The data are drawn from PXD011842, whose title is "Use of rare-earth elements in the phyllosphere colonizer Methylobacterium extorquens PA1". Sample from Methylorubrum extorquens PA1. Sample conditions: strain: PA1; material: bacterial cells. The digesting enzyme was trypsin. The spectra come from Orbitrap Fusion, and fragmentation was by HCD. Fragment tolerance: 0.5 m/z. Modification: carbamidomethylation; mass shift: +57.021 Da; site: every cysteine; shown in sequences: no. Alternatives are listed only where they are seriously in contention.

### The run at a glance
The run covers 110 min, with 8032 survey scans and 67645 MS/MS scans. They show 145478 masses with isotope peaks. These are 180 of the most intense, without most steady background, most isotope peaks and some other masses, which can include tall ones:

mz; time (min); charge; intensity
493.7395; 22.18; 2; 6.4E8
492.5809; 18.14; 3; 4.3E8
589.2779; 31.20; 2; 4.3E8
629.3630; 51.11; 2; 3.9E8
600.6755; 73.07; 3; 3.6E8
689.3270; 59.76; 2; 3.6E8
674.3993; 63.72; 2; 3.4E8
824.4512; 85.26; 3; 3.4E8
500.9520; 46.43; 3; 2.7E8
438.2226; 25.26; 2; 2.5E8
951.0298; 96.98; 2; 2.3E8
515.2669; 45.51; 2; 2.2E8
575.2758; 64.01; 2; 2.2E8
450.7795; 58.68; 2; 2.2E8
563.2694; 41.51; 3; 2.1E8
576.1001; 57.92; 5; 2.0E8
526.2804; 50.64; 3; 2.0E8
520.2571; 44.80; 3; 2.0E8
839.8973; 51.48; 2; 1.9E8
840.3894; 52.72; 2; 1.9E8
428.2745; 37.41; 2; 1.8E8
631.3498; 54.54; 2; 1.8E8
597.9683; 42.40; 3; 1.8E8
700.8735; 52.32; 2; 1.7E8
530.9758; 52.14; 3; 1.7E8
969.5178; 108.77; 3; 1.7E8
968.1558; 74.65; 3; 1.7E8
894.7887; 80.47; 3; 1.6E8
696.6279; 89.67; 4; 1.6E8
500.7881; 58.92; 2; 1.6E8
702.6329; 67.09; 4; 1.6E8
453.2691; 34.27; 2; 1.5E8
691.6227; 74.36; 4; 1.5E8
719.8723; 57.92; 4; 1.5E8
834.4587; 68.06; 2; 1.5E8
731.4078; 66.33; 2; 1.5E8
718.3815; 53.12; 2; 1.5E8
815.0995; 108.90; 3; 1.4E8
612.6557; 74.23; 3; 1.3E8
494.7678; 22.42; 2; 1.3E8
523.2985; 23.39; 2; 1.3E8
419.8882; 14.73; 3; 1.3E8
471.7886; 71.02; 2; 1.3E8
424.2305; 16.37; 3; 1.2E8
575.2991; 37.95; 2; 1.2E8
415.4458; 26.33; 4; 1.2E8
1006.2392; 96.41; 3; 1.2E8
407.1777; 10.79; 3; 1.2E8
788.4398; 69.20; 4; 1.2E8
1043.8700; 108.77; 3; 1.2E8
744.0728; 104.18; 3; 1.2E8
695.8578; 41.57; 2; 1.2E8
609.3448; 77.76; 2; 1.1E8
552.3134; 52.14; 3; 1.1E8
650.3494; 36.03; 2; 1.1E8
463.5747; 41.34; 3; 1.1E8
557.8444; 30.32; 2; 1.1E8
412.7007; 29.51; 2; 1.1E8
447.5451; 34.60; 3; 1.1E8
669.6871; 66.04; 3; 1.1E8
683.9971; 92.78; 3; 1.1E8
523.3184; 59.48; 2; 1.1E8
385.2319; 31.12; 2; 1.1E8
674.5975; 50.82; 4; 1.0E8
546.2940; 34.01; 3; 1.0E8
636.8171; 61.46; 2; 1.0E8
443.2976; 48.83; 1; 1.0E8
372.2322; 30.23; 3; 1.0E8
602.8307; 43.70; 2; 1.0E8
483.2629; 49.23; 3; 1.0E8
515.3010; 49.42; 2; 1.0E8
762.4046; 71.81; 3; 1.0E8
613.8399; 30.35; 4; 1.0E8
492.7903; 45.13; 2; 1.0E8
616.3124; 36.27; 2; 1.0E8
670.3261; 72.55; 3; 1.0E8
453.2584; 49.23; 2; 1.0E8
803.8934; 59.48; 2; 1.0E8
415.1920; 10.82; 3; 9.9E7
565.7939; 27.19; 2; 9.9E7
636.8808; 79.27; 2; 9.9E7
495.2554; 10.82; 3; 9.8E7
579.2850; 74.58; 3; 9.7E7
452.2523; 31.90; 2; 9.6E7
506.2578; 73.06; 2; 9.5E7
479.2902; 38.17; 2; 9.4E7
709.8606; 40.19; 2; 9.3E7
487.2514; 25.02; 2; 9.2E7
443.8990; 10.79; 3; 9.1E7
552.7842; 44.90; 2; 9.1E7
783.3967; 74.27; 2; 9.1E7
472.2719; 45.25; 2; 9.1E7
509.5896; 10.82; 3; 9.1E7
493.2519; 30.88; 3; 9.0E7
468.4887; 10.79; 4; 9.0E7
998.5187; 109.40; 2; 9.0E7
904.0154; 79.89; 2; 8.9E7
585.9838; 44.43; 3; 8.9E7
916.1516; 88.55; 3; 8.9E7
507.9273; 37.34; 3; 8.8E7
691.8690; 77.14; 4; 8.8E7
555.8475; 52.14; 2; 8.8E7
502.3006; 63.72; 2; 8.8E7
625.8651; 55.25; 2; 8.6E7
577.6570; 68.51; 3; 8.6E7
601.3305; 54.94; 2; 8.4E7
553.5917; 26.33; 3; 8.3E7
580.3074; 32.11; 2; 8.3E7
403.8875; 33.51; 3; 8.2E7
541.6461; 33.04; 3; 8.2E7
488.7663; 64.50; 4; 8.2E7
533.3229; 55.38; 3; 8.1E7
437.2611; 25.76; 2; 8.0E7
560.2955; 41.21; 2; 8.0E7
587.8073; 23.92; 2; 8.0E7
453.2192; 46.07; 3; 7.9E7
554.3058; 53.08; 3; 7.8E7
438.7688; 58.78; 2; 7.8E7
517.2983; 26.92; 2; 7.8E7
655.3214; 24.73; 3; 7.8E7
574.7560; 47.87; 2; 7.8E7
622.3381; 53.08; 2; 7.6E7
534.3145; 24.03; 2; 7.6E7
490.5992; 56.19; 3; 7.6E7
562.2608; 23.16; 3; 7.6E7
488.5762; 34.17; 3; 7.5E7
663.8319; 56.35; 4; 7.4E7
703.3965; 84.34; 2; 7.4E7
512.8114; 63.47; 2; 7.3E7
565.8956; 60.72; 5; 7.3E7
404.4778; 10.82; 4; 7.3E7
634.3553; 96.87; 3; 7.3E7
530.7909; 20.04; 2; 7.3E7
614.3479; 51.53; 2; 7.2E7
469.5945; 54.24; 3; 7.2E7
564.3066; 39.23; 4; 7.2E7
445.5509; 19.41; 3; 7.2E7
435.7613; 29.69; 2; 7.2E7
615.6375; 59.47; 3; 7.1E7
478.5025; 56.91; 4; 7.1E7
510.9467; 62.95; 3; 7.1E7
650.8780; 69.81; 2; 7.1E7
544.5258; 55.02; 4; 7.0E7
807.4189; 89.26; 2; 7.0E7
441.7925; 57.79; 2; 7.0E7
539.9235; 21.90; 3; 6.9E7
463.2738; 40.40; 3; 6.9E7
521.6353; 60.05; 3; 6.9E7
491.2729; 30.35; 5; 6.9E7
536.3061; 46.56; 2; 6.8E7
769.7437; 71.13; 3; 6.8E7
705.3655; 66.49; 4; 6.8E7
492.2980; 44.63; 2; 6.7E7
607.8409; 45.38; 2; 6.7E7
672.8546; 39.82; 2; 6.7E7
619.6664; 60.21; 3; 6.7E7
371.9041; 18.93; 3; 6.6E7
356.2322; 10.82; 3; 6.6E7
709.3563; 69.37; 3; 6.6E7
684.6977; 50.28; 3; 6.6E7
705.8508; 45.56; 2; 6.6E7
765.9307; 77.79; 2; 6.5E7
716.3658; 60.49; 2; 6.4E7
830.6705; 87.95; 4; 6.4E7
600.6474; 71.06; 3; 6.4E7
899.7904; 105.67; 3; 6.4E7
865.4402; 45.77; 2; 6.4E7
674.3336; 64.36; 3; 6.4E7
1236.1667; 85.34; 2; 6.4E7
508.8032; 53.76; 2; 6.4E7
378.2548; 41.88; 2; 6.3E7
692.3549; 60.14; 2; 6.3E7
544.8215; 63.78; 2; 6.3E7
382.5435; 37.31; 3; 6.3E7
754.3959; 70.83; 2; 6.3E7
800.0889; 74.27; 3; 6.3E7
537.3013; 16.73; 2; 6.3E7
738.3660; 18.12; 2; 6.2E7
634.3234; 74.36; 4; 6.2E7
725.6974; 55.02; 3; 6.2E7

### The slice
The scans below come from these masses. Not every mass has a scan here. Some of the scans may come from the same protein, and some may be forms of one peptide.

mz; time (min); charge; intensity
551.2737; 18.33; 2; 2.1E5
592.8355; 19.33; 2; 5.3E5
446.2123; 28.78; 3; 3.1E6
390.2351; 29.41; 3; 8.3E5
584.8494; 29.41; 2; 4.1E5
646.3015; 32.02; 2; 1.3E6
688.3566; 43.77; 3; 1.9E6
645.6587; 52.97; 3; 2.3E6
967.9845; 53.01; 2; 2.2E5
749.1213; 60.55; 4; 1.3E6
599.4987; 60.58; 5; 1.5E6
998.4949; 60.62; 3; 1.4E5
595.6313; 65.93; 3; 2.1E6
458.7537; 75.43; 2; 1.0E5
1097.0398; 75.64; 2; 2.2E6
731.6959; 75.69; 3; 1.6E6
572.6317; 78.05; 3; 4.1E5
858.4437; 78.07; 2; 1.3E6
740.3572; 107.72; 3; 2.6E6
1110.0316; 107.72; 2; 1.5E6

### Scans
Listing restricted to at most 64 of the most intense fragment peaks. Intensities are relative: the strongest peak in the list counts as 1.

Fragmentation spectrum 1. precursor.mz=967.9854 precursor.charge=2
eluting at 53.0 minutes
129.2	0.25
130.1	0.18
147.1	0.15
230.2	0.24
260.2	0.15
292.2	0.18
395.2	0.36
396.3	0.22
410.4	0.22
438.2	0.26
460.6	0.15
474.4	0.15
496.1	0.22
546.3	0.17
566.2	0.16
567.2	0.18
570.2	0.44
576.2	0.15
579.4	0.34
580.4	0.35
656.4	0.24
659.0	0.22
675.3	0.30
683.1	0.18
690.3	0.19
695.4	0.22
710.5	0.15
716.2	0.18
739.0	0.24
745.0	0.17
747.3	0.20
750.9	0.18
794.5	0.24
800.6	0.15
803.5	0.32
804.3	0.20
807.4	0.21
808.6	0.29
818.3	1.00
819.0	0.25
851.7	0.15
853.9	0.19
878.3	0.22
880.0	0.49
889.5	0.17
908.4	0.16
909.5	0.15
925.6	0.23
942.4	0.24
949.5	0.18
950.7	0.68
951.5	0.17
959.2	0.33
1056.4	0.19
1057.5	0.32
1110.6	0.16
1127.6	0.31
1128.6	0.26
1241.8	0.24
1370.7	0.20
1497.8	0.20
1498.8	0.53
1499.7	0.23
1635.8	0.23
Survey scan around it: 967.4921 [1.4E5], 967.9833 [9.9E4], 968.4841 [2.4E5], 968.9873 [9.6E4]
Shortlist: {"SAAAHGAELAFTYQGEALK": "99%"}
Peak identities:
129.2	0.25 [y_1-H2O]
130.1	0.18 [?]
147.1	0.15 [y_1]
230.2	0.24 [b_3]
260.2	0.15 [y_2]
292.2	0.18 [?]
395.2	0.36 [?]
396.3	0.22 [?]
410.4	0.22 [?]
438.2	0.26 [b_5]
460.6	0.15 [?]
474.4	0.15 [?]
496.1	0.22 [?]
546.3	0.17 [?]
566.2	0.16 [b_7]
567.2	0.18 [?]
570.2	0.44 [?]
576.2	0.15 [?]
579.4	0.34 [?]
580.4	0.35 [?]
656.4	0.24 [?]
659.0	0.22 [?]
675.3	0.30 [?]
683.1	0.18 [?]
690.3	0.19 [?]
695.4	0.22 [b_8]
710.5	0.15 [?]
716.2	0.18 [?]
739.0	0.24 [?]
745.0	0.17 [?]
747.3	0.20 [?]
750.9	0.18 [?]
794.5	0.24 [?]
800.6	0.15 [?]
803.5	0.32 [?]
804.3	0.20 [?]
807.4	0.21 [?]
808.6	0.29 [?]
818.3	1.00 [y_15++]
819.0	0.25 [?]
851.7	0.15 [?]
853.9	0.19 [?]
878.3	0.22 [?]
880.0	0.49 [y_17-H2O++]
889.5	0.17 [?]
908.4	0.16 [?]
909.5	0.15 [y_8]
925.6	0.23 [?]
942.4	0.24 [?]
949.5	0.18 [?]
950.7	0.68 [?]
951.5	0.17 [?]
959.2	0.33 [prec-H2O++]
1056.4	0.19 [?]
1057.5	0.32 [?]
1110.6	0.16 [?]
1127.6	0.31 [y_10 or b_12]
1128.6	0.26 [?]
1241.8	0.24 [?]
1370.7	0.20 [?]
1497.8	0.20 [y_14]
1498.8	0.53 [?]
1499.7	0.23 [?]
1635.8	0.23 [?]

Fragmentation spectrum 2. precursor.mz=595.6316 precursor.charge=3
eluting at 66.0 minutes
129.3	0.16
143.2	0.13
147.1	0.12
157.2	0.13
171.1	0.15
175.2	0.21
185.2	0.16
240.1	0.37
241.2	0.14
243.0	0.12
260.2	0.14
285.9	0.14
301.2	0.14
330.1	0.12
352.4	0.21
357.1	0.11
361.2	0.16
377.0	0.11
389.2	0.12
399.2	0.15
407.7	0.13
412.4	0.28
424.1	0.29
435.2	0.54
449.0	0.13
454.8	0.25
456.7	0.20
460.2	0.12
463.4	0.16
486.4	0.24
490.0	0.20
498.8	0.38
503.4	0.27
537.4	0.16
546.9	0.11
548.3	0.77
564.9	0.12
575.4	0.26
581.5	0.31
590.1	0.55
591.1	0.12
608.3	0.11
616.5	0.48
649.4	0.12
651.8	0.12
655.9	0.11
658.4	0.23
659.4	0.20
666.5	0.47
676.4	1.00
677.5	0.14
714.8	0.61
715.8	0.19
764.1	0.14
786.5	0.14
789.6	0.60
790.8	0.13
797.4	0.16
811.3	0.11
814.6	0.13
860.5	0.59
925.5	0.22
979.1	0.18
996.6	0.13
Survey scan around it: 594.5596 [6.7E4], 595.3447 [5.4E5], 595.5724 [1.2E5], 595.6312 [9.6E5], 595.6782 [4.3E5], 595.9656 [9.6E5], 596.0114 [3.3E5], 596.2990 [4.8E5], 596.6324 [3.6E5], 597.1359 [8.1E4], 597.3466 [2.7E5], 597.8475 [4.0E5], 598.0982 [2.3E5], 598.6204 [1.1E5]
Shortlist: {"NTHALEMQALQIMER": "99%"}
Peak identities:
129.3	0.16 [?]
143.2	0.13 [?]
147.1	0.12 [?]
157.2	0.13 [y_1-H2O]
171.1	0.15 [?]
175.2	0.21 [y_1]
185.2	0.16 [?]
240.1	0.37 [?]
241.2	0.14 [?]
243.0	0.12 [?]
260.2	0.14 [?]
285.9	0.14 [?]
301.2	0.14 [?]
330.1	0.12 [?]
352.4	0.21 [?]
357.1	0.11 [?]
361.2	0.16 [?]
377.0	0.11 [?]
389.2	0.12 [?]
399.2	0.15 [?]
407.7	0.13 [?]
412.4	0.28 [?]
424.1	0.29 [?]
435.2	0.54 [y_3]
449.0	0.13 [?]
454.8	0.25 [?]
456.7	0.20 [?]
460.2	0.12 [?]
463.4	0.16 [b_8++]
486.4	0.24 [?]
490.0	0.20 [?]
498.8	0.38 [b_9++]
503.4	0.27 [?]
537.4	0.16 [b_5]
546.9	0.11 [?]
548.3	0.77 [y_4]
564.9	0.12 [?]
575.4	0.26 [?]
581.5	0.31 [?]
590.1	0.55 [prec-H2O+++]
591.1	0.12 [?]
608.3	0.11 [?]
616.5	0.48 [?]
649.4	0.12 [?]
651.8	0.12 [?]
655.9	0.11 [?]
658.4	0.23 [y_5-H2O]
659.4	0.20 [?]
666.5	0.47 [b_6]
676.4	1.00 [y_5]
677.5	0.14 [y_5 iso1]
714.8	0.61 [?]
715.8	0.19 [?]
764.1	0.14 [?]
786.5	0.14 [?]
789.6	0.60 [y_6]
790.8	0.13 [y_6 iso1]
797.4	0.16 [b_7]
811.3	0.11 [?]
814.6	0.13 [?]
860.5	0.59 [y_7]
925.5	0.22 [b_8]
979.1	0.18 [?]
996.6	0.13 [b_9]

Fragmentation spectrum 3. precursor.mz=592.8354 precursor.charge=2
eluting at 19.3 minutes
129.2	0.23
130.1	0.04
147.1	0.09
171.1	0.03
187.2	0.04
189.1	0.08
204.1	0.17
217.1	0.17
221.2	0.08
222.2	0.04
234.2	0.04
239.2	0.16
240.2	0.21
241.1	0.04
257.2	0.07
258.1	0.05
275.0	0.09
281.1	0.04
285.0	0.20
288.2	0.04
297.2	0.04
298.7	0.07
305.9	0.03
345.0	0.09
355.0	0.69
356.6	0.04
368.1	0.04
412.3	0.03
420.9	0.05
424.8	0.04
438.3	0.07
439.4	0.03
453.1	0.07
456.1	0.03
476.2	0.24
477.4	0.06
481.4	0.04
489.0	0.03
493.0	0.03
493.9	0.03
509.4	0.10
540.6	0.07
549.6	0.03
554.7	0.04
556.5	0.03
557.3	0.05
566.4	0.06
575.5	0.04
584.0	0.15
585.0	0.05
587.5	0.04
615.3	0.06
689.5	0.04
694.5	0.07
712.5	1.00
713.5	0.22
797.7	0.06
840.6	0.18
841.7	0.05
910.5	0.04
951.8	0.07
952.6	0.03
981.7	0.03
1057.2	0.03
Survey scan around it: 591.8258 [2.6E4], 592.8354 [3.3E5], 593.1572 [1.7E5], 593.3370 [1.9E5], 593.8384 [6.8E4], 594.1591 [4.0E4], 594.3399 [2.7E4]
Shortlist: {"SEQKPGGLLAGK": "99%"}
Peak identities:
129.2	0.23 [y_1-H2O]
130.1	0.04 [?]
147.1	0.09 [y_1]
171.1	0.03 [?]
187.2	0.04 [y_2-NH3]
189.1	0.08 [a_2]
204.1	0.17 [y_2]
217.1	0.17 [b_2]
221.2	0.08 [?]
222.2	0.04 [?]
234.2	0.04 [?]
239.2	0.16 [?]
240.2	0.21 [?]
241.1	0.04 [?]
257.2	0.07 [y_3-H2O]
258.1	0.05 [?]
275.0	0.09 [y_3]
281.1	0.04 [?]
285.0	0.20 [?]
288.2	0.04 [?]
297.2	0.04 [?]
298.7	0.07 [?]
305.9	0.03 [?]
345.0	0.09 [b_3]
355.0	0.69 [?]
356.6	0.04 [?]
368.1	0.04 [?]
412.3	0.03 [?]
420.9	0.05 [?]
424.8	0.04 [?]
438.3	0.07 [?]
439.4	0.03 [?]
453.1	0.07 [?]
456.1	0.03 [?]
476.2	0.24 [?]
477.4	0.06 [?]
481.4	0.04 [?]
489.0	0.03 [?]
493.0	0.03 [?]
493.9	0.03 [?]
509.4	0.10 [?]
540.6	0.07 [?]
549.6	0.03 [?]
554.7	0.04 [?]
556.5	0.03 [?]
557.3	0.05 [?]
566.4	0.06 [?]
575.5	0.04 [?]
584.0	0.15 [prec-H2O++]
585.0	0.05 [?]
587.5	0.04 [?]
615.3	0.06 [y_7]
689.5	0.04 [?]
694.5	0.07 [?]
712.5	1.00 [y_8]
713.5	0.22 [y_8 iso1]
797.7	0.06 [?]
840.6	0.18 [y_9]
841.7	0.05 [y_9 iso1]
910.5	0.04 [b_9]
951.8	0.07 [?]
952.6	0.03 [?]
981.7	0.03 [b_10]
1057.2	0.03 [?]

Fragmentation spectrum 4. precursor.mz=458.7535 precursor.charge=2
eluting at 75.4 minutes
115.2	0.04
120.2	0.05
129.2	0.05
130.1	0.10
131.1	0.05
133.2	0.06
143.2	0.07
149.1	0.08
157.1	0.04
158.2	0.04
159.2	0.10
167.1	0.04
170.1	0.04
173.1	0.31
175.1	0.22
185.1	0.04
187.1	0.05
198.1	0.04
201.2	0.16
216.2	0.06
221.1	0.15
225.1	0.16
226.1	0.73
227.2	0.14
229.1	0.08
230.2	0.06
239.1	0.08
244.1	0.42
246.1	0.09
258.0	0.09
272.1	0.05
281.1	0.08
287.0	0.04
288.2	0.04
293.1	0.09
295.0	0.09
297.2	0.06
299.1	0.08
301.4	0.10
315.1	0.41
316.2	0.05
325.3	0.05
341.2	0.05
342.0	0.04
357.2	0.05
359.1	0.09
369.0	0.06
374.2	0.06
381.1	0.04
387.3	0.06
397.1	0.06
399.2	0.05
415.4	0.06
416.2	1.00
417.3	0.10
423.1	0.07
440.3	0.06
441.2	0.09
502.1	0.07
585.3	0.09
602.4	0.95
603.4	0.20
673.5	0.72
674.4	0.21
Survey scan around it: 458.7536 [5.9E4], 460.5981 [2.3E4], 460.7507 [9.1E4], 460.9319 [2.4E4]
Shortlist: {"[+43.0058]-SIAWGIAR": "85%", "another sequence or form": "15%"}
Peak identities:
115.2	0.04 [?]
120.2	0.05 [?]
129.2	0.05 [?]
130.1	0.10 [?]
131.1	0.05 [?]
133.2	0.06 [?]
143.2	0.07 [?]
149.1	0.08 [?]
157.1	0.04 [y_1-H2O]
158.2	0.04 [?]
159.2	0.10 [imm. W]
167.1	0.04 [?]
170.1	0.04 [?]
173.1	0.31 [?]
175.1	0.22 [y_1]
185.1	0.04 [?]
187.1	0.05 [?]
198.1	0.04 [?]
201.2	0.16 [?]
216.2	0.06 [a_2]
221.1	0.15 [?]
225.1	0.16 [?]
226.1	0.73 [b_2-H2O]
227.2	0.14 [?]
229.1	0.08 [y_2-NH3]
230.2	0.06 [?]
239.1	0.08 [?]
244.1	0.42 [b_2]
246.1	0.09 [y_2]
258.0	0.09 [?]
272.1	0.05 [?]
281.1	0.08 [?]
287.0	0.04 [?]
288.2	0.04 [?]
293.1	0.09 [?]
295.0	0.09 [?]
297.2	0.06 [b_3-H2O]
299.1	0.08 [?]
301.4	0.10 [?]
315.1	0.41 [b_3]
316.2	0.05 [?]
325.3	0.05 [?]
341.2	0.05 [y_3-H2O]
342.0	0.04 [?]
357.2	0.05 [?]
359.1	0.09 [y_3]
369.0	0.06 [?]
374.2	0.06 [?]
381.1	0.04 [?]
387.3	0.06 [?]
397.1	0.06 [?]
399.2	0.05 [y_4-NH3]
415.4	0.06 [?]
416.2	1.00 [y_4]
417.3	0.10 [y_4 iso1]
423.1	0.07 [?]
440.3	0.06 [?]
441.2	0.09 [?]
502.1	0.07 [?]
585.3	0.09 [y_5-NH3]
602.4	0.95 [y_5]
603.4	0.20 [y_5 iso1]
673.5	0.72 [y_6]
674.4	0.21 [y_6 iso1]

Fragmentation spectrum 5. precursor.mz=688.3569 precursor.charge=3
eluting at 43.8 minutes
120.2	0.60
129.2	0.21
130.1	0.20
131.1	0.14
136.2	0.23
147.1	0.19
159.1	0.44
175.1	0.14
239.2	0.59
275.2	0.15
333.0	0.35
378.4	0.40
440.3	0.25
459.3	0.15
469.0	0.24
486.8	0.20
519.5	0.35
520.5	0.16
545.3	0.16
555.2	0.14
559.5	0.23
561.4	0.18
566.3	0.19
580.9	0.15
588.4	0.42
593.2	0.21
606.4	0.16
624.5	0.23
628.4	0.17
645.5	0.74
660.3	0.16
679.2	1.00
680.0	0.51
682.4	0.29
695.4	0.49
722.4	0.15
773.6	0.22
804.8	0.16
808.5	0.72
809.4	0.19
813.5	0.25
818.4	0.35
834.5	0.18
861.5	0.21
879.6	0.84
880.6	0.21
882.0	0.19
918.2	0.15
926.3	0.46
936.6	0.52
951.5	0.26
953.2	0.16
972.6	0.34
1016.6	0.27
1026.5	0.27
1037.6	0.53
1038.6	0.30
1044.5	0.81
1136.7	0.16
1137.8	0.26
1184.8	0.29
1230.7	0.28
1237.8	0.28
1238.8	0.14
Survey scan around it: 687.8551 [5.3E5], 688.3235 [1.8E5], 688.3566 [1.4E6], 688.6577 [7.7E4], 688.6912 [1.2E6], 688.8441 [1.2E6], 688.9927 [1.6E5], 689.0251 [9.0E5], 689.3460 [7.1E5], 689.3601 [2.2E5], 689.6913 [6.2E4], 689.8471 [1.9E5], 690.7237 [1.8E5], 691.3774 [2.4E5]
Compared with scan 1, the neutral mass is about 128.09 Da heavier. Recurring here: scan 1's b_7, b_8 and y_1. Shifted by that mass, divided by the ion's charge: scan 1's y_8 to 1037.6 (y_9 here), y_15++ to 882.0 (y_16++ here).
Shortlist: {"SAAAHGAELAFTYQGEALKK": "99%"}
Peak identities:
120.2	0.60 [imm. F]
129.2	0.21 [?]
130.1	0.20 [?]
131.1	0.14 [?]
136.2	0.23 [imm. Y]
147.1	0.19 [y_1]
159.1	0.44 [b_2]
175.1	0.14 [?]
239.2	0.59 [?]
275.2	0.15 [y_2]
333.0	0.35 [?]
378.4	0.40 [?]
440.3	0.25 [b_10++]
459.3	0.15 [y_4]
469.0	0.24 [y_8++]
486.8	0.20 [?]
519.5	0.35 [y_9++]
520.5	0.16 [?]
545.3	0.16 [?]
555.2	0.14 [?]
559.5	0.23 [?]
561.4	0.18 [?]
566.3	0.19 [b_7]
580.9	0.15 [?]
588.4	0.42 [y_5]
593.2	0.21 [y_10++]
606.4	0.16 [?]
624.5	0.23 [?]
628.4	0.17 [y_11++ or y_6-NH3]
645.5	0.74 [y_6]
660.3	0.16 [?]
679.2	1.00 [?]
680.0	0.51 [?]
682.4	0.29 [?]
695.4	0.49 [b_8]
722.4	0.15 [?]
773.6	0.22 [y_7]
804.8	0.16 [?]
808.5	0.72 [b_9]
809.4	0.19 [b_9 iso1]
813.5	0.25 [y_15++]
818.4	0.35 [?]
834.5	0.18 [?]
861.5	0.21 [b_10-H2O]
879.6	0.84 [b_10]
880.6	0.21 [b_10 iso1]
882.0	0.19 [y_16++]
918.2	0.15 [?]
926.3	0.46 [?]
936.6	0.52 [y_8]
951.5	0.26 [?]
953.2	0.16 [y_18++]
972.6	0.34 [?]
1016.6	0.27 [?]
1026.5	0.27 [b_11]
1037.6	0.53 [y_9]
1038.6	0.30 [y_9 iso1]
1044.5	0.81 [?]
1136.7	0.16 [?]
1137.8	0.26 [?]
1184.8	0.29 [y_10]
1230.7	0.28 [?]
1237.8	0.28 [?]
1238.8	0.14 [?]

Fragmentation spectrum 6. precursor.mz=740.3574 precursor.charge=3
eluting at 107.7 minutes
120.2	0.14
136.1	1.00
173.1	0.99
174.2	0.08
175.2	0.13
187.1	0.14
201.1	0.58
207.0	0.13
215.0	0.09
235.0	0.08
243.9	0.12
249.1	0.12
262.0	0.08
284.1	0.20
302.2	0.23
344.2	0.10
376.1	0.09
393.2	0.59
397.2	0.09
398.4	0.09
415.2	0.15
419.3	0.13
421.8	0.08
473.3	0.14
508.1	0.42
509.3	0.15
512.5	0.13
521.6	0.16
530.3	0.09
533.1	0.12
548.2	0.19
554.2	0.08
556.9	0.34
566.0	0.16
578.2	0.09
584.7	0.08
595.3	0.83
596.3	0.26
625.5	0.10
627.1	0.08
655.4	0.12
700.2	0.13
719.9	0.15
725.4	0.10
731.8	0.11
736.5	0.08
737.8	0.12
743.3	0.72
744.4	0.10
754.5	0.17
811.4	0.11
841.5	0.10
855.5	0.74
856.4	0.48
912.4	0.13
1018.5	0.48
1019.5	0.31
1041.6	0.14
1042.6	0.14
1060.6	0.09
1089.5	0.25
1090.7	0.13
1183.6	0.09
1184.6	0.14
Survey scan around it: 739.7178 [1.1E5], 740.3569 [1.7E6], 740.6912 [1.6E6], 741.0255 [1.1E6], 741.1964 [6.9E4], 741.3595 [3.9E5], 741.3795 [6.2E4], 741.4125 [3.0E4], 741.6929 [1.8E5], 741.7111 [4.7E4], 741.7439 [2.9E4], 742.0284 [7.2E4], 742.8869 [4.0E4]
Shortlist: {"TVTIEEVGETAAYLFSDMSR": "99%"}
Peak identities:
120.2	0.14 [imm. F]
136.1	1.00 [imm. Y]
173.1	0.99 [a_2]
174.2	0.08 [?]
175.2	0.13 [y_1]
187.1	0.14 [?]
201.1	0.58 [b_2]
207.0	0.13 [?]
215.0	0.09 [?]
235.0	0.08 [?]
243.9	0.12 [?]
249.1	0.12 [?]
262.0	0.08 [y_2]
284.1	0.20 [b_3-H2O]
302.2	0.23 [b_3]
344.2	0.10 [?]
376.1	0.09 [y_3-NH3]
393.2	0.59 [y_3]
397.2	0.09 [b_4-H2O]
398.4	0.09 [?]
415.2	0.15 [b_4]
419.3	0.13 [?]
421.8	0.08 [?]
473.3	0.14 [?]
508.1	0.42 [y_4]
509.3	0.15 [y_4 iso1]
512.5	0.13 [?]
521.6	0.16 [?]
530.3	0.09 [b_10++]
533.1	0.12 [?]
548.2	0.19 [?]
554.2	0.08 [?]
556.9	0.34 [b_11-H2O++]
566.0	0.16 [b_11++]
578.2	0.09 [y_5-NH3]
584.7	0.08 [?]
595.3	0.83 [y_5]
596.3	0.26 [y_5 iso1]
625.5	0.10 [?]
627.1	0.08 [?]
655.4	0.12 [?]
700.2	0.13 [?]
719.9	0.15 [?]
725.4	0.10 [?]
731.8	0.11 [?]
736.5	0.08 [?]
737.8	0.12 [?]
743.3	0.72 [?]
744.4	0.10 [?]
754.5	0.17 [?]
811.4	0.11 [b_8-H2O]
841.5	0.10 [?]
855.5	0.74 [y_7]
856.4	0.48 [?]
912.4	0.13 [?]
1018.5	0.48 [y_8]
1019.5	0.31 [y_8 iso1]
1041.6	0.14 [?]
1042.6	0.14 [?]
1060.6	0.09 [?]
1089.5	0.25 [y_9]
1090.7	0.13 [y_9 iso1]
1183.6	0.09 [b_12-H2O]
1184.6	0.14 [?]

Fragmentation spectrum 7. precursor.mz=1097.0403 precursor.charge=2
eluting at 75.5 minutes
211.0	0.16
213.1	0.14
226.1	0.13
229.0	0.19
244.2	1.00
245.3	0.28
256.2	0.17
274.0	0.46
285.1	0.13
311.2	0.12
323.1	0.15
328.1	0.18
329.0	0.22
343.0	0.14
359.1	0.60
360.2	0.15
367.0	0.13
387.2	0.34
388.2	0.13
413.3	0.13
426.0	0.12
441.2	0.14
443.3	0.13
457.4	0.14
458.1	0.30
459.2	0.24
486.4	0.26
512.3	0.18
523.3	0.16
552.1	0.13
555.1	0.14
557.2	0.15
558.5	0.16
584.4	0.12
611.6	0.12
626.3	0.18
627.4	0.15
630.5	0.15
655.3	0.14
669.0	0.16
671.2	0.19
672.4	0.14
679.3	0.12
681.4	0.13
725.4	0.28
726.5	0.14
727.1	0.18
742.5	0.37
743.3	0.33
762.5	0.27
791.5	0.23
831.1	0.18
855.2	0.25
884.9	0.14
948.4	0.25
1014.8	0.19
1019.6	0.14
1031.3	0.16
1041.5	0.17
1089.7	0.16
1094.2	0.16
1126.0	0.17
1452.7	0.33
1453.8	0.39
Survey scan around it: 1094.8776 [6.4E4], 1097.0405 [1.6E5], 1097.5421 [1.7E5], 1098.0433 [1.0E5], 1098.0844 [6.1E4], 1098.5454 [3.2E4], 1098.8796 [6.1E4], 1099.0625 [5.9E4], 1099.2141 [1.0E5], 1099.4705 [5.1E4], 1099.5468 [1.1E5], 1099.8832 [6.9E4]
Shortlist: {"ASDIVANAPETEDNYFLVPK": "90%"}
Peak identities:
211.0	0.16 [?]
213.1	0.14 [?]
226.1	0.13 [y_2-H2O]
229.0	0.19 [?]
244.2	1.00 [y_2]
245.3	0.28 [?]
256.2	0.17 [b_3-H2O]
274.0	0.46 [b_3]
285.1	0.13 [?]
311.2	0.12 [?]
323.1	0.15 [?]
328.1	0.18 [?]
329.0	0.22 [?]
343.0	0.14 [y_3]
359.1	0.60 [a_4]
360.2	0.15 [?]
367.0	0.13 [?]
387.2	0.34 [b_4]
388.2	0.13 [?]
413.3	0.13 [?]
426.0	0.12 [?]
441.2	0.14 [?]
443.3	0.13 [?]
457.4	0.14 [?]
458.1	0.30 [a_5]
459.2	0.24 [?]
486.4	0.26 [b_5]
512.3	0.18 [?]
523.3	0.16 [?]
552.1	0.13 [?]
555.1	0.14 [?]
557.2	0.15 [b_6]
558.5	0.16 [?]
584.4	0.12 [?]
611.6	0.12 [?]
626.3	0.18 [?]
627.4	0.15 [?]
630.5	0.15 [?]
655.3	0.14 [?]
669.0	0.16 [?]
671.2	0.19 [b_7]
672.4	0.14 [?]
679.3	0.12 [?]
681.4	0.13 [?]
725.4	0.28 [b_8-NH3]
726.5	0.14 [b_8-NH3 iso1]
727.1	0.18 [?]
742.5	0.37 [b_8]
743.3	0.33 [?]
762.5	0.27 [?]
791.5	0.23 [?]
831.1	0.18 [?]
855.2	0.25 [?]
884.9	0.14 [?]
948.4	0.25 [?]
1014.8	0.19 [?]
1019.6	0.14 [?]
1031.3	0.16 [?]
1041.5	0.17 [?]
1089.7	0.16 [?]
1094.2	0.16 [?]
1126.0	0.17 [?]
1452.7	0.33 [?]
1453.8	0.39 [?]

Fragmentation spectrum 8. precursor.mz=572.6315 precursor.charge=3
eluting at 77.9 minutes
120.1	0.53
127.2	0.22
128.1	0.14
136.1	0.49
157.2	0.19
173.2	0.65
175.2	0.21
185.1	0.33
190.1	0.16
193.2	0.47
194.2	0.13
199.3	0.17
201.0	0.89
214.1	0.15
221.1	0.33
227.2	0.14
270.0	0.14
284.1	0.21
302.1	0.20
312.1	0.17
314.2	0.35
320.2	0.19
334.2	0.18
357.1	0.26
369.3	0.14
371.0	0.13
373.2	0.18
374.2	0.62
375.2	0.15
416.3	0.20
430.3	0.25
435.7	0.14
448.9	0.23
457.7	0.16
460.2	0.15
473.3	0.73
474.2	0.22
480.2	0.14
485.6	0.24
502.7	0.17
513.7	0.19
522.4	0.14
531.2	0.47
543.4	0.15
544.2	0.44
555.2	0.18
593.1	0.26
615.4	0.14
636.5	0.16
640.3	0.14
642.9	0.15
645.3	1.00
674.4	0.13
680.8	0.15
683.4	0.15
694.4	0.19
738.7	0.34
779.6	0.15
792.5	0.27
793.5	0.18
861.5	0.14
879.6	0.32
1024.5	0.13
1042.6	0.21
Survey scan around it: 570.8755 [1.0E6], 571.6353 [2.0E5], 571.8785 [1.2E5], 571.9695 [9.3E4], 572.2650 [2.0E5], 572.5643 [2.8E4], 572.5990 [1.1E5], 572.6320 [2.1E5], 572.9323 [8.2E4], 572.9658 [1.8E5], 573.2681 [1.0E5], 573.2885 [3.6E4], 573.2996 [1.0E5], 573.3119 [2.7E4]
Shortlist: {"SLLISCYSFTAVAQR": "99%"}
Peak identities:
120.1	0.53 [imm. F]
127.2	0.22 [?]
128.1	0.14 [?]
136.1	0.49 [imm. Y]
157.2	0.19 [y_1-H2O]
173.2	0.65 [a_2]
175.2	0.21 [y_1]
185.1	0.33 [?]
190.1	0.16 [?]
193.2	0.47 [?]
194.2	0.13 [?]
199.3	0.17 [?]
201.0	0.89 [b_2]
214.1	0.15 [?]
221.1	0.33 [?]
227.2	0.14 [?]
270.0	0.14 [?]
284.1	0.21 [?]
302.1	0.20 [?]
312.1	0.17 [?]
314.2	0.35 [b_3]
320.2	0.19 [?]
334.2	0.18 [?]
357.1	0.26 [y_3-NH3]
369.3	0.14 [?]
371.0	0.13 [?]
373.2	0.18 [?]
374.2	0.62 [y_3]
375.2	0.15 [y_3 iso1]
416.3	0.20 [?]
430.3	0.25 [?]
435.7	0.14 [?]
448.9	0.23 [?]
457.7	0.16 [?]
460.2	0.15 [?]
473.3	0.73 [y_4]
474.2	0.22 [y_4 iso1]
480.2	0.14 [?]
485.6	0.24 [?]
502.7	0.17 [?]
513.7	0.19 [?]
522.4	0.14 [?]
531.2	0.47 [?]
543.4	0.15 [?]
544.2	0.44 [y_5]
555.2	0.18 [?]
593.1	0.26 [?]
615.4	0.14 [?]
636.5	0.16 [?]
640.3	0.14 [?]
642.9	0.15 [?]
645.3	1.00 [y_6]
674.4	0.13 [b_6]
680.8	0.15 [?]
683.4	0.15 [?]
694.4	0.19 [?]
738.7	0.34 [?]
779.6	0.15 [?]
792.5	0.27 [y_7]
793.5	0.18 [y_7 iso1]
861.5	0.14 [?]
879.6	0.32 [y_8]
1024.5	0.13 [?]
1042.6	0.21 [y_9]

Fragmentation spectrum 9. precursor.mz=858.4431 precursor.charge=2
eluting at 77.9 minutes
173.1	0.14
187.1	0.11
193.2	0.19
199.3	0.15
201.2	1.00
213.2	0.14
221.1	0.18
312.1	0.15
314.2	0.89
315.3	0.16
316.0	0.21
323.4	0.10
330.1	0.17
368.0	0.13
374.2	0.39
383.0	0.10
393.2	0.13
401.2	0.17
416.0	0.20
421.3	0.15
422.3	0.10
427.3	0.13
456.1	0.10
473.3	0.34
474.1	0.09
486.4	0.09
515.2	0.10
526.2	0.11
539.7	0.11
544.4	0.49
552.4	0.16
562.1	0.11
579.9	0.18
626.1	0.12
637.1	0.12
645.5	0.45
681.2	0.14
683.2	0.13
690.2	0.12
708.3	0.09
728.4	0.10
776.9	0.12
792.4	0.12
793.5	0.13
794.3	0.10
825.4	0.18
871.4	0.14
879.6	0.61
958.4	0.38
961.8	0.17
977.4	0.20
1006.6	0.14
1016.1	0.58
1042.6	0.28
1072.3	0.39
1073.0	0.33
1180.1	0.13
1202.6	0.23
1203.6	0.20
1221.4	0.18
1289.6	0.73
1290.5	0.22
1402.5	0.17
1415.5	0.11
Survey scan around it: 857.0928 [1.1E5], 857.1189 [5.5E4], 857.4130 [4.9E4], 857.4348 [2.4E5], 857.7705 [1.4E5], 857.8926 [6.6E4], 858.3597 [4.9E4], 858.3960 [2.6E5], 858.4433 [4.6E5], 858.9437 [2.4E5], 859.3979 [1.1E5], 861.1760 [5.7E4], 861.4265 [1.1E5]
The same neutral mass as scan 8, at another charge and at about the same time. Recurring here: that scan's b_2, b_3, y_3, y_4, y_5, y_7, y_8 and y_9.
Shortlist: {"SLLISCYSFTAVAQR": "99%"}
Peak identities:
173.1	0.14 [a_2]
187.1	0.11 [?]
193.2	0.19 [?]
199.3	0.15 [?]
201.2	1.00 [b_2]
213.2	0.14 [?]
221.1	0.18 [?]
312.1	0.15 [?]
314.2	0.89 [b_3]
315.3	0.16 [?]
316.0	0.21 [?]
323.4	0.10 [?]
330.1	0.17 [?]
368.0	0.13 [?]
374.2	0.39 [y_3]
383.0	0.10 [?]
393.2	0.13 [?]
401.2	0.17 [?]
416.0	0.20 [?]
421.3	0.15 [?]
422.3	0.10 [?]
427.3	0.13 [b_4]
456.1	0.10 [?]
473.3	0.34 [y_4]
474.1	0.09 [y_4 iso1]
486.4	0.09 [a_5]
515.2	0.10 [?]
526.2	0.11 [?]
539.7	0.11 [?]
544.4	0.49 [y_5]
552.4	0.16 [?]
562.1	0.11 [?]
579.9	0.18 [?]
626.1	0.12 [?]
637.1	0.12 [?]
645.5	0.45 [y_6 or y_11++]
681.2	0.14 [?]
683.2	0.13 [?]
690.2	0.12 [?]
708.3	0.09 [?]
728.4	0.10 [?]
776.9	0.12 [?]
792.4	0.12 [y_7]
793.5	0.13 [?]
794.3	0.10 [?]
825.4	0.18 [?]
871.4	0.14 [?]
879.6	0.61 [y_8]
958.4	0.38 [?]
961.8	0.17 [?]
977.4	0.20 [?]
1006.6	0.14 [?]
1016.1	0.58 [?]
1042.6	0.28 [y_9]
1072.3	0.39 [?]
1073.0	0.33 [?]
1180.1	0.13 [?]
1202.6	0.23 [y_10]
1203.6	0.20 [y_10 iso1]
1221.4	0.18 [?]
1289.6	0.73 [y_11]
1290.5	0.22 [y_11 iso1]
1402.5	0.17 [y_12]
1415.5	0.11 [?]

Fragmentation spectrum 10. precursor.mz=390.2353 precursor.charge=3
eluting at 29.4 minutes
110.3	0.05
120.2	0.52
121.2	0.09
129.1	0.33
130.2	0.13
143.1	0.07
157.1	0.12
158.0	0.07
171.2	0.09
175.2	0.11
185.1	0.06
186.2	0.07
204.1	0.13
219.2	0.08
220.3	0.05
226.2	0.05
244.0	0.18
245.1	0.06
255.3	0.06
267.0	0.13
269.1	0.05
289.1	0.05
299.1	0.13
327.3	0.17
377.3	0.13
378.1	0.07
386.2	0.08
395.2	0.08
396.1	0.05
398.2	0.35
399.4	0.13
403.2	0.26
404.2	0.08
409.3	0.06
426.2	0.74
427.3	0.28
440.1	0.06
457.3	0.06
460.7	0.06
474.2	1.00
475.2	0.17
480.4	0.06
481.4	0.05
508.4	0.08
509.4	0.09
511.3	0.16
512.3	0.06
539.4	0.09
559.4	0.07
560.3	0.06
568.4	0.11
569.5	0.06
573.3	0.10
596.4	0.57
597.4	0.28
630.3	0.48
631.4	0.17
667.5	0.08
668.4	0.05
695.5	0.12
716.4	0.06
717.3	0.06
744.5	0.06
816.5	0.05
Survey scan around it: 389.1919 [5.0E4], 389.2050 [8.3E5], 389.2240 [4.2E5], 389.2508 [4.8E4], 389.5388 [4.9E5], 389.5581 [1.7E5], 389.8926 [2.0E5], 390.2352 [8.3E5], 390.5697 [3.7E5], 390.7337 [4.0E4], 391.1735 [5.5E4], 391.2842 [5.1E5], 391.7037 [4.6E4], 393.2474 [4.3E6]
Shortlist: {"RGLVLGVANNR": "99%"}
Peak identities:
110.3	0.05 [?]
120.2	0.52 [?]
121.2	0.09 [?]
129.1	0.33 [a_1]
130.2	0.13 [?]
143.1	0.07 [?]
157.1	0.12 [y_1-H2O]
158.0	0.07 [?]
171.2	0.09 [?]
175.2	0.11 [y_1]
185.1	0.06 [?]
186.2	0.07 [a_2]
204.1	0.13 [?]
219.2	0.08 [?]
220.3	0.05 [?]
226.2	0.05 [?]
244.0	0.18 [?]
245.1	0.06 [?]
255.3	0.06 [?]
267.0	0.13 [?]
269.1	0.05 [?]
289.1	0.05 [y_2]
299.1	0.13 [b_6++ or a_3]
327.3	0.17 [b_3]
377.3	0.13 [?]
378.1	0.07 [?]
386.2	0.08 [y_3-NH3]
395.2	0.08 [?]
396.1	0.05 [?]
398.2	0.35 [?]
399.4	0.13 [?]
403.2	0.26 [y_3]
404.2	0.08 [y_3 iso1]
409.3	0.06 [b_4-NH3]
426.2	0.74 [b_4]
427.3	0.28 [b_4 iso1]
440.1	0.06 [?]
457.3	0.06 [y_4-NH3]
460.7	0.06 [?]
474.2	1.00 [y_4]
475.2	0.17 [y_4 iso1]
480.4	0.06 [?]
481.4	0.05 [?]
508.4	0.08 [?]
509.4	0.09 [?]
511.3	0.16 [?]
512.3	0.06 [?]
539.4	0.09 [b_5]
559.4	0.07 [?]
560.3	0.06 [?]
568.4	0.11 [?]
569.5	0.06 [?]
573.3	0.10 [y_5]
596.4	0.57 [b_6]
597.4	0.28 [b_6 iso1]
630.3	0.48 [y_6]
631.4	0.17 [y_6 iso1]
667.5	0.08 [?]
668.4	0.05 [?]
695.5	0.12 [b_7]
716.4	0.06 [?]
717.3	0.06 [?]
744.5	0.06 [?]
816.5	0.05 [?]

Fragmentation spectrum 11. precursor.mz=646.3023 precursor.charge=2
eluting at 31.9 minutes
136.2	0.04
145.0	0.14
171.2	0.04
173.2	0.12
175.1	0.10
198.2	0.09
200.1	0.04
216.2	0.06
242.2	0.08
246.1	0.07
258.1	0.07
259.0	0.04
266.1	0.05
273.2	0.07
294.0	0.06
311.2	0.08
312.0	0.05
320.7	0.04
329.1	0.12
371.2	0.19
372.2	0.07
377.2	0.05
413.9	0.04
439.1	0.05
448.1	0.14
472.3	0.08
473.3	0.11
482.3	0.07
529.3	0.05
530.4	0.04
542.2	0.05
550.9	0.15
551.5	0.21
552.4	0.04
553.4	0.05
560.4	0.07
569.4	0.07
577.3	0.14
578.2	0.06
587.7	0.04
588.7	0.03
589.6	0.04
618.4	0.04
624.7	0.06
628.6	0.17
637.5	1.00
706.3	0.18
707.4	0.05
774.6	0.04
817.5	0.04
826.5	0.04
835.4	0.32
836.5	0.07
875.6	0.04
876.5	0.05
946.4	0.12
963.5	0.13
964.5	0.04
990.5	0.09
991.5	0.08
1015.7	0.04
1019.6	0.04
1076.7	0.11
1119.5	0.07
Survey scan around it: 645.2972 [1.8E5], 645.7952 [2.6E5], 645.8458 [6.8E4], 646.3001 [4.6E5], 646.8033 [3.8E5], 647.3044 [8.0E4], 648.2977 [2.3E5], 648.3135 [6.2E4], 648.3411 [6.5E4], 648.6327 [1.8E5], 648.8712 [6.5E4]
Shortlist: {"QSLQEEEAMAR": "99%"}
Peak identities:
136.2	0.04 [?]
145.0	0.14 [?]
171.2	0.04 [?]
173.2	0.12 [?]
175.1	0.10 [y_1]
198.2	0.09 [b_2-H2O]
200.1	0.04 [?]
216.2	0.06 [b_2]
242.2	0.08 [?]
246.1	0.07 [y_2]
258.1	0.07 [?]
259.0	0.04 [?]
266.1	0.05 [?]
273.2	0.07 [?]
294.0	0.06 [?]
311.2	0.08 [b_3-H2O]
312.0	0.05 [?]
320.7	0.04 [?]
329.1	0.12 [b_3]
371.2	0.19 [?]
372.2	0.07 [?]
377.2	0.05 [y_3]
413.9	0.04 [?]
439.1	0.05 [?]
448.1	0.14 [y_4]
472.3	0.08 [?]
473.3	0.11 [y_8-H2O++]
482.3	0.07 [y_8++]
529.3	0.05 [?]
530.4	0.04 [?]
542.2	0.05 [?]
550.9	0.15 [?]
551.5	0.21 [?]
552.4	0.04 [?]
553.4	0.05 [?]
560.4	0.07 [y_5-NH3]
569.4	0.07 [b_5-NH3]
577.3	0.14 [y_5]
578.2	0.06 [y_5 iso1]
587.7	0.04 [?]
588.7	0.03 [?]
589.6	0.04 [?]
618.4	0.04 [?]
624.7	0.06 [?]
628.6	0.17 [?]
637.5	1.00 [prec-H2O++]
706.3	0.18 [y_6]
707.4	0.05 [y_6 iso1]
774.6	0.04 [?]
817.5	0.04 [?]
826.5	0.04 [b_7-H2O]
835.4	0.32 [y_7]
836.5	0.07 [y_7 iso1]
875.6	0.04 [?]
876.5	0.05 [?]
946.4	0.12 [y_8-NH3]
963.5	0.13 [y_8]
964.5	0.04 [y_8 iso1]
990.5	0.09 [?]
991.5	0.08 [?]
1015.7	0.04 [?]
1019.6	0.04 [?]
1076.7	0.11 [y_9]
1119.5	0.07 [?]

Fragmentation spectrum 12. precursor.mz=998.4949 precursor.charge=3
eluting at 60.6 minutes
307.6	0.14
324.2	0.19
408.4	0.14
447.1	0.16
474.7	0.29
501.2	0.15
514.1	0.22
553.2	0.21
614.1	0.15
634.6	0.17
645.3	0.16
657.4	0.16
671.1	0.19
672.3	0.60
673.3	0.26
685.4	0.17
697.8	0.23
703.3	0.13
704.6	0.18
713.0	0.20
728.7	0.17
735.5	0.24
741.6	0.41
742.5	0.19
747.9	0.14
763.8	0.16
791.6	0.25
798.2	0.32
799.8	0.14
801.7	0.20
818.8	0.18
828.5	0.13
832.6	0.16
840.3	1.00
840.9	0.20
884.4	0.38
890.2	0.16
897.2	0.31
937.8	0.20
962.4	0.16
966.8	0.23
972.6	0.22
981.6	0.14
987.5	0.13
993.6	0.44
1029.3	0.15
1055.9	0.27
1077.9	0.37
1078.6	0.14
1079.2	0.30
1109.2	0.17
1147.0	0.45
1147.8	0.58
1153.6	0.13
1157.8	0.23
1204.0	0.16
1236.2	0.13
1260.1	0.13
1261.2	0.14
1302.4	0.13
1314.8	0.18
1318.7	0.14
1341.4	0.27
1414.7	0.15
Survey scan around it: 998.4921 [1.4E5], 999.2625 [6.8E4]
Shortlist: {"GMTGEILHVDAGYHVVGMKNPDAPDITR": "90%"}
Peak identities:
307.6	0.14 [?]
324.2	0.19 [?]
408.4	0.14 [?]
447.1	0.16 [?]
474.7	0.29 [?]
501.2	0.15 [?]
514.1	0.22 [?]
553.2	0.21 [?]
614.1	0.15 [?]
634.6	0.17 [?]
645.3	0.16 [?]
657.4	0.16 [?]
671.1	0.19 [?]
672.3	0.60 [y_6]
673.3	0.26 [y_6 iso1]
685.4	0.17 [?]
697.8	0.23 [?]
703.3	0.13 [?]
704.6	0.18 [?]
713.0	0.20 [?]
728.7	0.17 [?]
735.5	0.24 [?]
741.6	0.41 [b_14++]
742.5	0.19 [?]
747.9	0.14 [?]
763.8	0.16 [?]
791.6	0.25 [?]
798.2	0.32 [?]
799.8	0.14 [?]
801.7	0.20 [?]
818.8	0.18 [?]
828.5	0.13 [?]
832.6	0.16 [?]
840.3	1.00 [b_16++ or y_23+++]
840.9	0.20 [?]
884.4	0.38 [y_8]
890.2	0.16 [?]
897.2	0.31 [?]
937.8	0.20 [?]
962.4	0.16 [?]
966.8	0.23 [?]
972.6	0.22 [?]
981.6	0.14 [?]
987.5	0.13 [?]
993.6	0.44 [?]
1029.3	0.15 [?]
1055.9	0.27 [b_20++]
1077.9	0.37 [y_20++]
1078.6	0.14 [?]
1079.2	0.30 [?]
1109.2	0.17 [?]
1147.0	0.45 [y_21++]
1147.8	0.58 [?]
1153.6	0.13 [?]
1157.8	0.23 [?]
1204.0	0.16 [?]
1236.2	0.13 [?]
1260.1	0.13 [y_23++]
1261.2	0.14 [?]
1302.4	0.13 [?]
1314.8	0.18 [y_12]
1318.7	0.14 [?]
1341.4	0.27 [?]
1414.7	0.15 [?]

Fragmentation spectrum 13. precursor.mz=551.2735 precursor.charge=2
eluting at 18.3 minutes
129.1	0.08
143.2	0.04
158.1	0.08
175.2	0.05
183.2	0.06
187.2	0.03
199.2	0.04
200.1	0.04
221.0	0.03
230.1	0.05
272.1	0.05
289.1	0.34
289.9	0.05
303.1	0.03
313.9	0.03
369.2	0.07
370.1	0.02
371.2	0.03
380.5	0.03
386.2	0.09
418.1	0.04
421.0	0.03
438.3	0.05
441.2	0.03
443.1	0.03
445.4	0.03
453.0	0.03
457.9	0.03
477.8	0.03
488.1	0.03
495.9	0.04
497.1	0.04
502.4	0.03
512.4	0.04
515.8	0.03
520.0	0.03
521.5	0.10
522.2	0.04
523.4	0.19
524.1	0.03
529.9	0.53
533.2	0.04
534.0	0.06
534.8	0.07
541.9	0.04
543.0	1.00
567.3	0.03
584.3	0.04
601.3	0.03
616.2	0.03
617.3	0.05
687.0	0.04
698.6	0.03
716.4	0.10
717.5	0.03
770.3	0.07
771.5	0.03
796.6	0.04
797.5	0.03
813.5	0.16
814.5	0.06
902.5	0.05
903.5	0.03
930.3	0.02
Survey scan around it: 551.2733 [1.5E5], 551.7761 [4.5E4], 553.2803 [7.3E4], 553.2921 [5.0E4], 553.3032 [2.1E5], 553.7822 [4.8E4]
Shortlist: {"[+43.0058]-RADVVNDGGR": "85%", "another sequence or form": "15%"}
Peak identities:
129.1	0.08 [?]
143.2	0.04 [?]
158.1	0.08 [y_1-NH3]
175.2	0.05 [y_1]
183.2	0.06 [?]
187.2	0.03 [?]
199.2	0.04 [?]
200.1	0.04 [b_1]
221.0	0.03 [?]
230.1	0.05 [?]
272.1	0.05 [y_3-NH3]
289.1	0.34 [y_3]
289.9	0.05 [?]
303.1	0.03 [?]
313.9	0.03 [?]
369.2	0.07 [b_3-NH3]
370.1	0.02 [b_3-NH3 iso1]
371.2	0.03 [?]
380.5	0.03 [?]
386.2	0.09 [b_3]
418.1	0.04 [?]
421.0	0.03 [?]
438.3	0.05 [?]
441.2	0.03 [?]
443.1	0.03 [?]
445.4	0.03 [?]
453.0	0.03 [?]
457.9	0.03 [?]
477.8	0.03 [?]
488.1	0.03 [?]
495.9	0.04 [?]
497.1	0.04 [?]
502.4	0.03 [?]
512.4	0.04 [?]
515.8	0.03 [?]
520.0	0.03 [?]
521.5	0.10 [?]
522.2	0.04 [?]
523.4	0.19 [?]
524.1	0.03 [?]
529.9	0.53 [?]
533.2	0.04 [?]
534.0	0.06 [?]
534.8	0.07 [?]
541.9	0.04 [?]
543.0	1.00 [?]
567.3	0.03 [b_5-NH3]
584.3	0.04 [b_5]
601.3	0.03 [?]
616.2	0.03 [?]
617.3	0.05 [y_6]
687.0	0.04 [?]
698.6	0.03 [?]
716.4	0.10 [y_7]
717.5	0.03 [y_7 iso1]
770.3	0.07 [?]
771.5	0.03 [?]
796.6	0.04 [?]
797.5	0.03 [?]
813.5	0.16 [b_7]
814.5	0.06 [?]
902.5	0.05 [y_9]
903.5	0.03 [y_9 iso1]
930.3	0.02 [?]

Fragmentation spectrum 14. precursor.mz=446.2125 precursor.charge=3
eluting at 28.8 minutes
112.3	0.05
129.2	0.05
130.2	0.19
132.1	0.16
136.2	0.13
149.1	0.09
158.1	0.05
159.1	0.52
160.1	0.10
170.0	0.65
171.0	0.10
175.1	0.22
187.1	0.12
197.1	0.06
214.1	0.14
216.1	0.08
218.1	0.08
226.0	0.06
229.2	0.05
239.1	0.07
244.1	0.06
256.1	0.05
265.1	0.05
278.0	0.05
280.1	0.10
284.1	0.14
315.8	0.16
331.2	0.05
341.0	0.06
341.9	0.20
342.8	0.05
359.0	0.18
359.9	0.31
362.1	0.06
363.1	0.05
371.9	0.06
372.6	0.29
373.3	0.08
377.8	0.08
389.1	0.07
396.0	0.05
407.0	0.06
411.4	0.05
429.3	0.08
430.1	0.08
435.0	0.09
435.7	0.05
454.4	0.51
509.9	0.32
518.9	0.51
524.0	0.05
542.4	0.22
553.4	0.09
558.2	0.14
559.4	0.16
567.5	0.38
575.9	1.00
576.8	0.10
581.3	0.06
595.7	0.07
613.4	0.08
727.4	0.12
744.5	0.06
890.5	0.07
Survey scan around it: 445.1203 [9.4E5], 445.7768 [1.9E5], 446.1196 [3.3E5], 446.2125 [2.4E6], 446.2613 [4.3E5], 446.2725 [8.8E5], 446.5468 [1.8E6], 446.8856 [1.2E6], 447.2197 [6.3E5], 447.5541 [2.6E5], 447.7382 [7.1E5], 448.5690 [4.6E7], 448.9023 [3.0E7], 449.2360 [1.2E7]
Shortlist: {"WNEYNAPMRR": "99%"}
Peak identities:
112.3	0.05 [?]
129.2	0.05 [?]
130.2	0.19 [?]
132.1	0.16 [?]
136.2	0.13 [imm. Y]
149.1	0.09 [?]
158.1	0.05 [y_1-NH3]
159.1	0.52 [imm. W]
160.1	0.10 [?]
170.0	0.65 [?]
171.0	0.10 [?]
175.1	0.22 [y_1]
187.1	0.12 [?]
197.1	0.06 [?]
214.1	0.14 [?]
216.1	0.08 [?]
218.1	0.08 [?]
226.0	0.06 [?]
229.2	0.05 [?]
239.1	0.07 [?]
244.1	0.06 [?]
256.1	0.05 [?]
265.1	0.05 [?]
278.0	0.05 [?]
280.1	0.10 [y_4++]
284.1	0.14 [b_2-NH3]
315.8	0.16 [y_5++]
331.2	0.05 [y_2]
341.0	0.06 [?]
341.9	0.20 [?]
342.8	0.05 [?]
359.0	0.18 [?]
359.9	0.31 [?]
362.1	0.06 [?]
363.1	0.05 [?]
371.9	0.06 [?]
372.6	0.29 [y_6++]
373.3	0.08 [?]
377.8	0.08 [?]
389.1	0.07 [?]
396.0	0.05 [?]
407.0	0.06 [?]
411.4	0.05 [?]
429.3	0.08 [b_7-H2O++]
430.1	0.08 [?]
435.0	0.09 [?]
435.7	0.05 [?]
454.4	0.51 [y_7++]
509.9	0.32 [y_8-H2O++]
518.9	0.51 [y_8++]
524.0	0.05 [?]
542.4	0.22 [?]
553.4	0.09 [?]
558.2	0.14 [?]
559.4	0.16 [y_4]
567.5	0.38 [?]
575.9	1.00 [y_9++]
576.8	0.10 [?]
581.3	0.06 [?]
595.7	0.07 [?]
613.4	0.08 [?]
727.4	0.12 [y_6-NH3]
744.5	0.06 [y_6]
890.5	0.07 [?]

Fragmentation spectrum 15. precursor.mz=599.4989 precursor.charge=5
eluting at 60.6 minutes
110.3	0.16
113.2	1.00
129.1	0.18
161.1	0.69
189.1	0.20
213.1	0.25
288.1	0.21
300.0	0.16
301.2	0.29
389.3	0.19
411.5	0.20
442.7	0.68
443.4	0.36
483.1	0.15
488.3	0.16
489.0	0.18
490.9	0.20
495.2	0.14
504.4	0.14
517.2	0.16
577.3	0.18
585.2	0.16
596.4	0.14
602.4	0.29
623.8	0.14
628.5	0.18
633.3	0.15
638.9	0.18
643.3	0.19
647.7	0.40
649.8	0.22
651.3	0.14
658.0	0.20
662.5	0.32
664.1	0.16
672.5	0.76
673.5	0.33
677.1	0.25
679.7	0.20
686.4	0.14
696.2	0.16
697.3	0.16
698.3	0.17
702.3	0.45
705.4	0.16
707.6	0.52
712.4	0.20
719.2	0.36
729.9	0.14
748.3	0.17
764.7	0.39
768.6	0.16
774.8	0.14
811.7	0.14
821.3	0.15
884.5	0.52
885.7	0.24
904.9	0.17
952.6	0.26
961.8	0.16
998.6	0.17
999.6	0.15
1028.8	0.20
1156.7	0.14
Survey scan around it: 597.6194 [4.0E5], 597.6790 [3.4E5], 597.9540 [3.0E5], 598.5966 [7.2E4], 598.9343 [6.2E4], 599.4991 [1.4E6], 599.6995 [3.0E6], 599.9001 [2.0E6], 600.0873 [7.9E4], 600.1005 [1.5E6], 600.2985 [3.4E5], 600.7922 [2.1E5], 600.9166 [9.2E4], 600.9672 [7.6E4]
Shortlist: {"GMTGEILHVDAGYHVVGMKNPDAPDITR": "99%"}
Peak identities:
110.3	0.16 [imm. H]
113.2	1.00 [?]
129.1	0.18 [?]
161.1	0.69 [a_2]
189.1	0.20 [b_2]
213.1	0.25 [?]
288.1	0.21 [?]
300.0	0.16 [?]
301.2	0.29 [y_5++]
389.3	0.19 [y_3]
411.5	0.20 [?]
442.7	0.68 [y_8++]
443.4	0.36 [?]
483.1	0.15 [?]
488.3	0.16 [?]
489.0	0.18 [?]
490.9	0.20 [?]
495.2	0.14 [?]
504.4	0.14 [y_4]
517.2	0.16 [?]
577.3	0.18 [?]
585.2	0.16 [?]
596.4	0.14 [?]
602.4	0.29 [?]
623.8	0.14 [?]
628.5	0.18 [?]
633.3	0.15 [?]
638.9	0.18 [?]
643.3	0.19 [?]
647.7	0.40 [y_18+++]
649.8	0.22 [?]
651.3	0.14 [?]
658.0	0.20 [y_12++]
662.5	0.32 [?]
664.1	0.16 [?]
672.5	0.76 [y_6]
673.5	0.33 [y_6 iso1]
677.1	0.25 [?]
679.7	0.20 [?]
686.4	0.14 [y_19+++]
696.2	0.16 [?]
697.3	0.16 [?]
698.3	0.17 [?]
702.3	0.45 [b_7]
705.4	0.16 [?]
707.6	0.52 [y_13++]
712.4	0.20 [?]
719.2	0.36 [y_20+++]
729.9	0.14 [?]
748.3	0.17 [?]
764.7	0.39 [y_21+++]
768.6	0.16 [?]
774.8	0.14 [?]
811.7	0.14 [?]
821.3	0.15 [b_8-H2O]
884.5	0.52 [y_8]
885.7	0.24 [y_8 iso1]
904.9	0.17 [?]
952.6	0.26 [?]
961.8	0.16 [?]
998.6	0.17 [y_9 or b_19++]
999.6	0.15 [?]
1028.8	0.20 [y_19++]
1156.7	0.14 [?]

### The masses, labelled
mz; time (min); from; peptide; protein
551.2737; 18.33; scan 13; [+43.0058]-RADVVNDGGR; gatC
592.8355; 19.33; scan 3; SEQKPGGLLAGK; Enoyl-[acyl-carrier-protein] reductase [NADH] (B7KQ42)
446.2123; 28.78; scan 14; WNEYNAPMRR; Enoyl-[acyl-carrier-protein] reductase [NADH] (B7KQ42)
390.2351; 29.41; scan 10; RGLVLGVANNR; Enoyl-[acyl-carrier-protein] reductase [NADH] (B7KQ42)
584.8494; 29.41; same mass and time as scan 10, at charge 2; RGLVLGVANNR; Enoyl-[acyl-carrier-protein] reductase [NADH] (B7KQ42)
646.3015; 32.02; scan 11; QSLQEEEAMAR; Uncharacterized protein (A0A2N9AQH5)
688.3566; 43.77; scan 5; SAAAHGAELAFTYQGEALKK; Enoyl-[acyl-carrier-protein] reductase [NADH] (B7KQ42)
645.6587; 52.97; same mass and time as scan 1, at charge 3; SAAAHGAELAFTYQGEALK; Enoyl-[acyl-carrier-protein] reductase [NADH] (B7KQ42)
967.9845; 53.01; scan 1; SAAAHGAELAFTYQGEALK; Enoyl-[acyl-carrier-protein] reductase [NADH] (B7KQ42)
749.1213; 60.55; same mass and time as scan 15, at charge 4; GMTGEILHVDAGYHVVGMKNPDAPDITR; Enoyl-[acyl-carrier-protein] reductase [NADH] (B7KQ42)
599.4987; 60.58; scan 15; GMTGEILHVDAGYHVVGMKNPDAPDITR; Enoyl-[acyl-carrier-protein] reductase [NADH] (B7KQ42)
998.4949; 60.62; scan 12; GMTGEILHVDAGYHVVGMKNPDAPDITR; Enoyl-[acyl-carrier-protein] reductase [NADH] (B7KQ42)
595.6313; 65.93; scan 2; NTHALEMQALQIMER; Uncharacterized protein (A0A2N9AQH5)
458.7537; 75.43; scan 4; [+43.0058]-SIAWGIAR; Enoyl-[acyl-carrier-protein] reductase [NADH] (B7KQ42)
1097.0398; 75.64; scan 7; ASDIVANAPETEDNYFLVPK; gatC
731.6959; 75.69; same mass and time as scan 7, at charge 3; ASDIVANAPETEDNYFLVPK; gatC
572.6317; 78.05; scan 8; SLLISCYSFTAVAQR; Enoyl-[acyl-carrier-protein] reductase [NADH] (B7KQ42)
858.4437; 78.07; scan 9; SLLISCYSFTAVAQR; Enoyl-[acyl-carrier-protein] reductase [NADH] (B7KQ42)
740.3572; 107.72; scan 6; TVTIEEVGETAAYLFSDMSR; Enoyl-[acyl-carrier-protein] reductase [NADH] (B7KQ42)
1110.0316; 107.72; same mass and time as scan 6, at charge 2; TVTIEEVGETAAYLFSDMSR; Enoyl-[acyl-carrier-protein] reductase [NADH] (B7KQ42)

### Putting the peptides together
- Scans 1, 3, 4, 5, 6, 8, 9, 10, 12, 14 and 15: 9 peptides of Enoyl-[acyl-carrier-protein] reductase [NADH] (Mchl_4661, B7KQ42, Methylorubrum extorquens). These scans cover residues 2-52, 122-136 and 215-272 of its 275 residues.
- Scans 2 and 11: 2 peptides of Uncharacterized protein (TK0001_3013, A0A2N9AQH5, Methylorubrum extorquens). These scans cover residues 15-29 and 134-144 of its 169 residues.
- Scans 7 and 13: 2 peptides of Aspartyl/glutamyl-tRNA(Asn/Gln) amidotransferase subunit C (gatC, A9W747, Methylorubrum extorquens). These scans cover residues 63-92 of its 95 residues.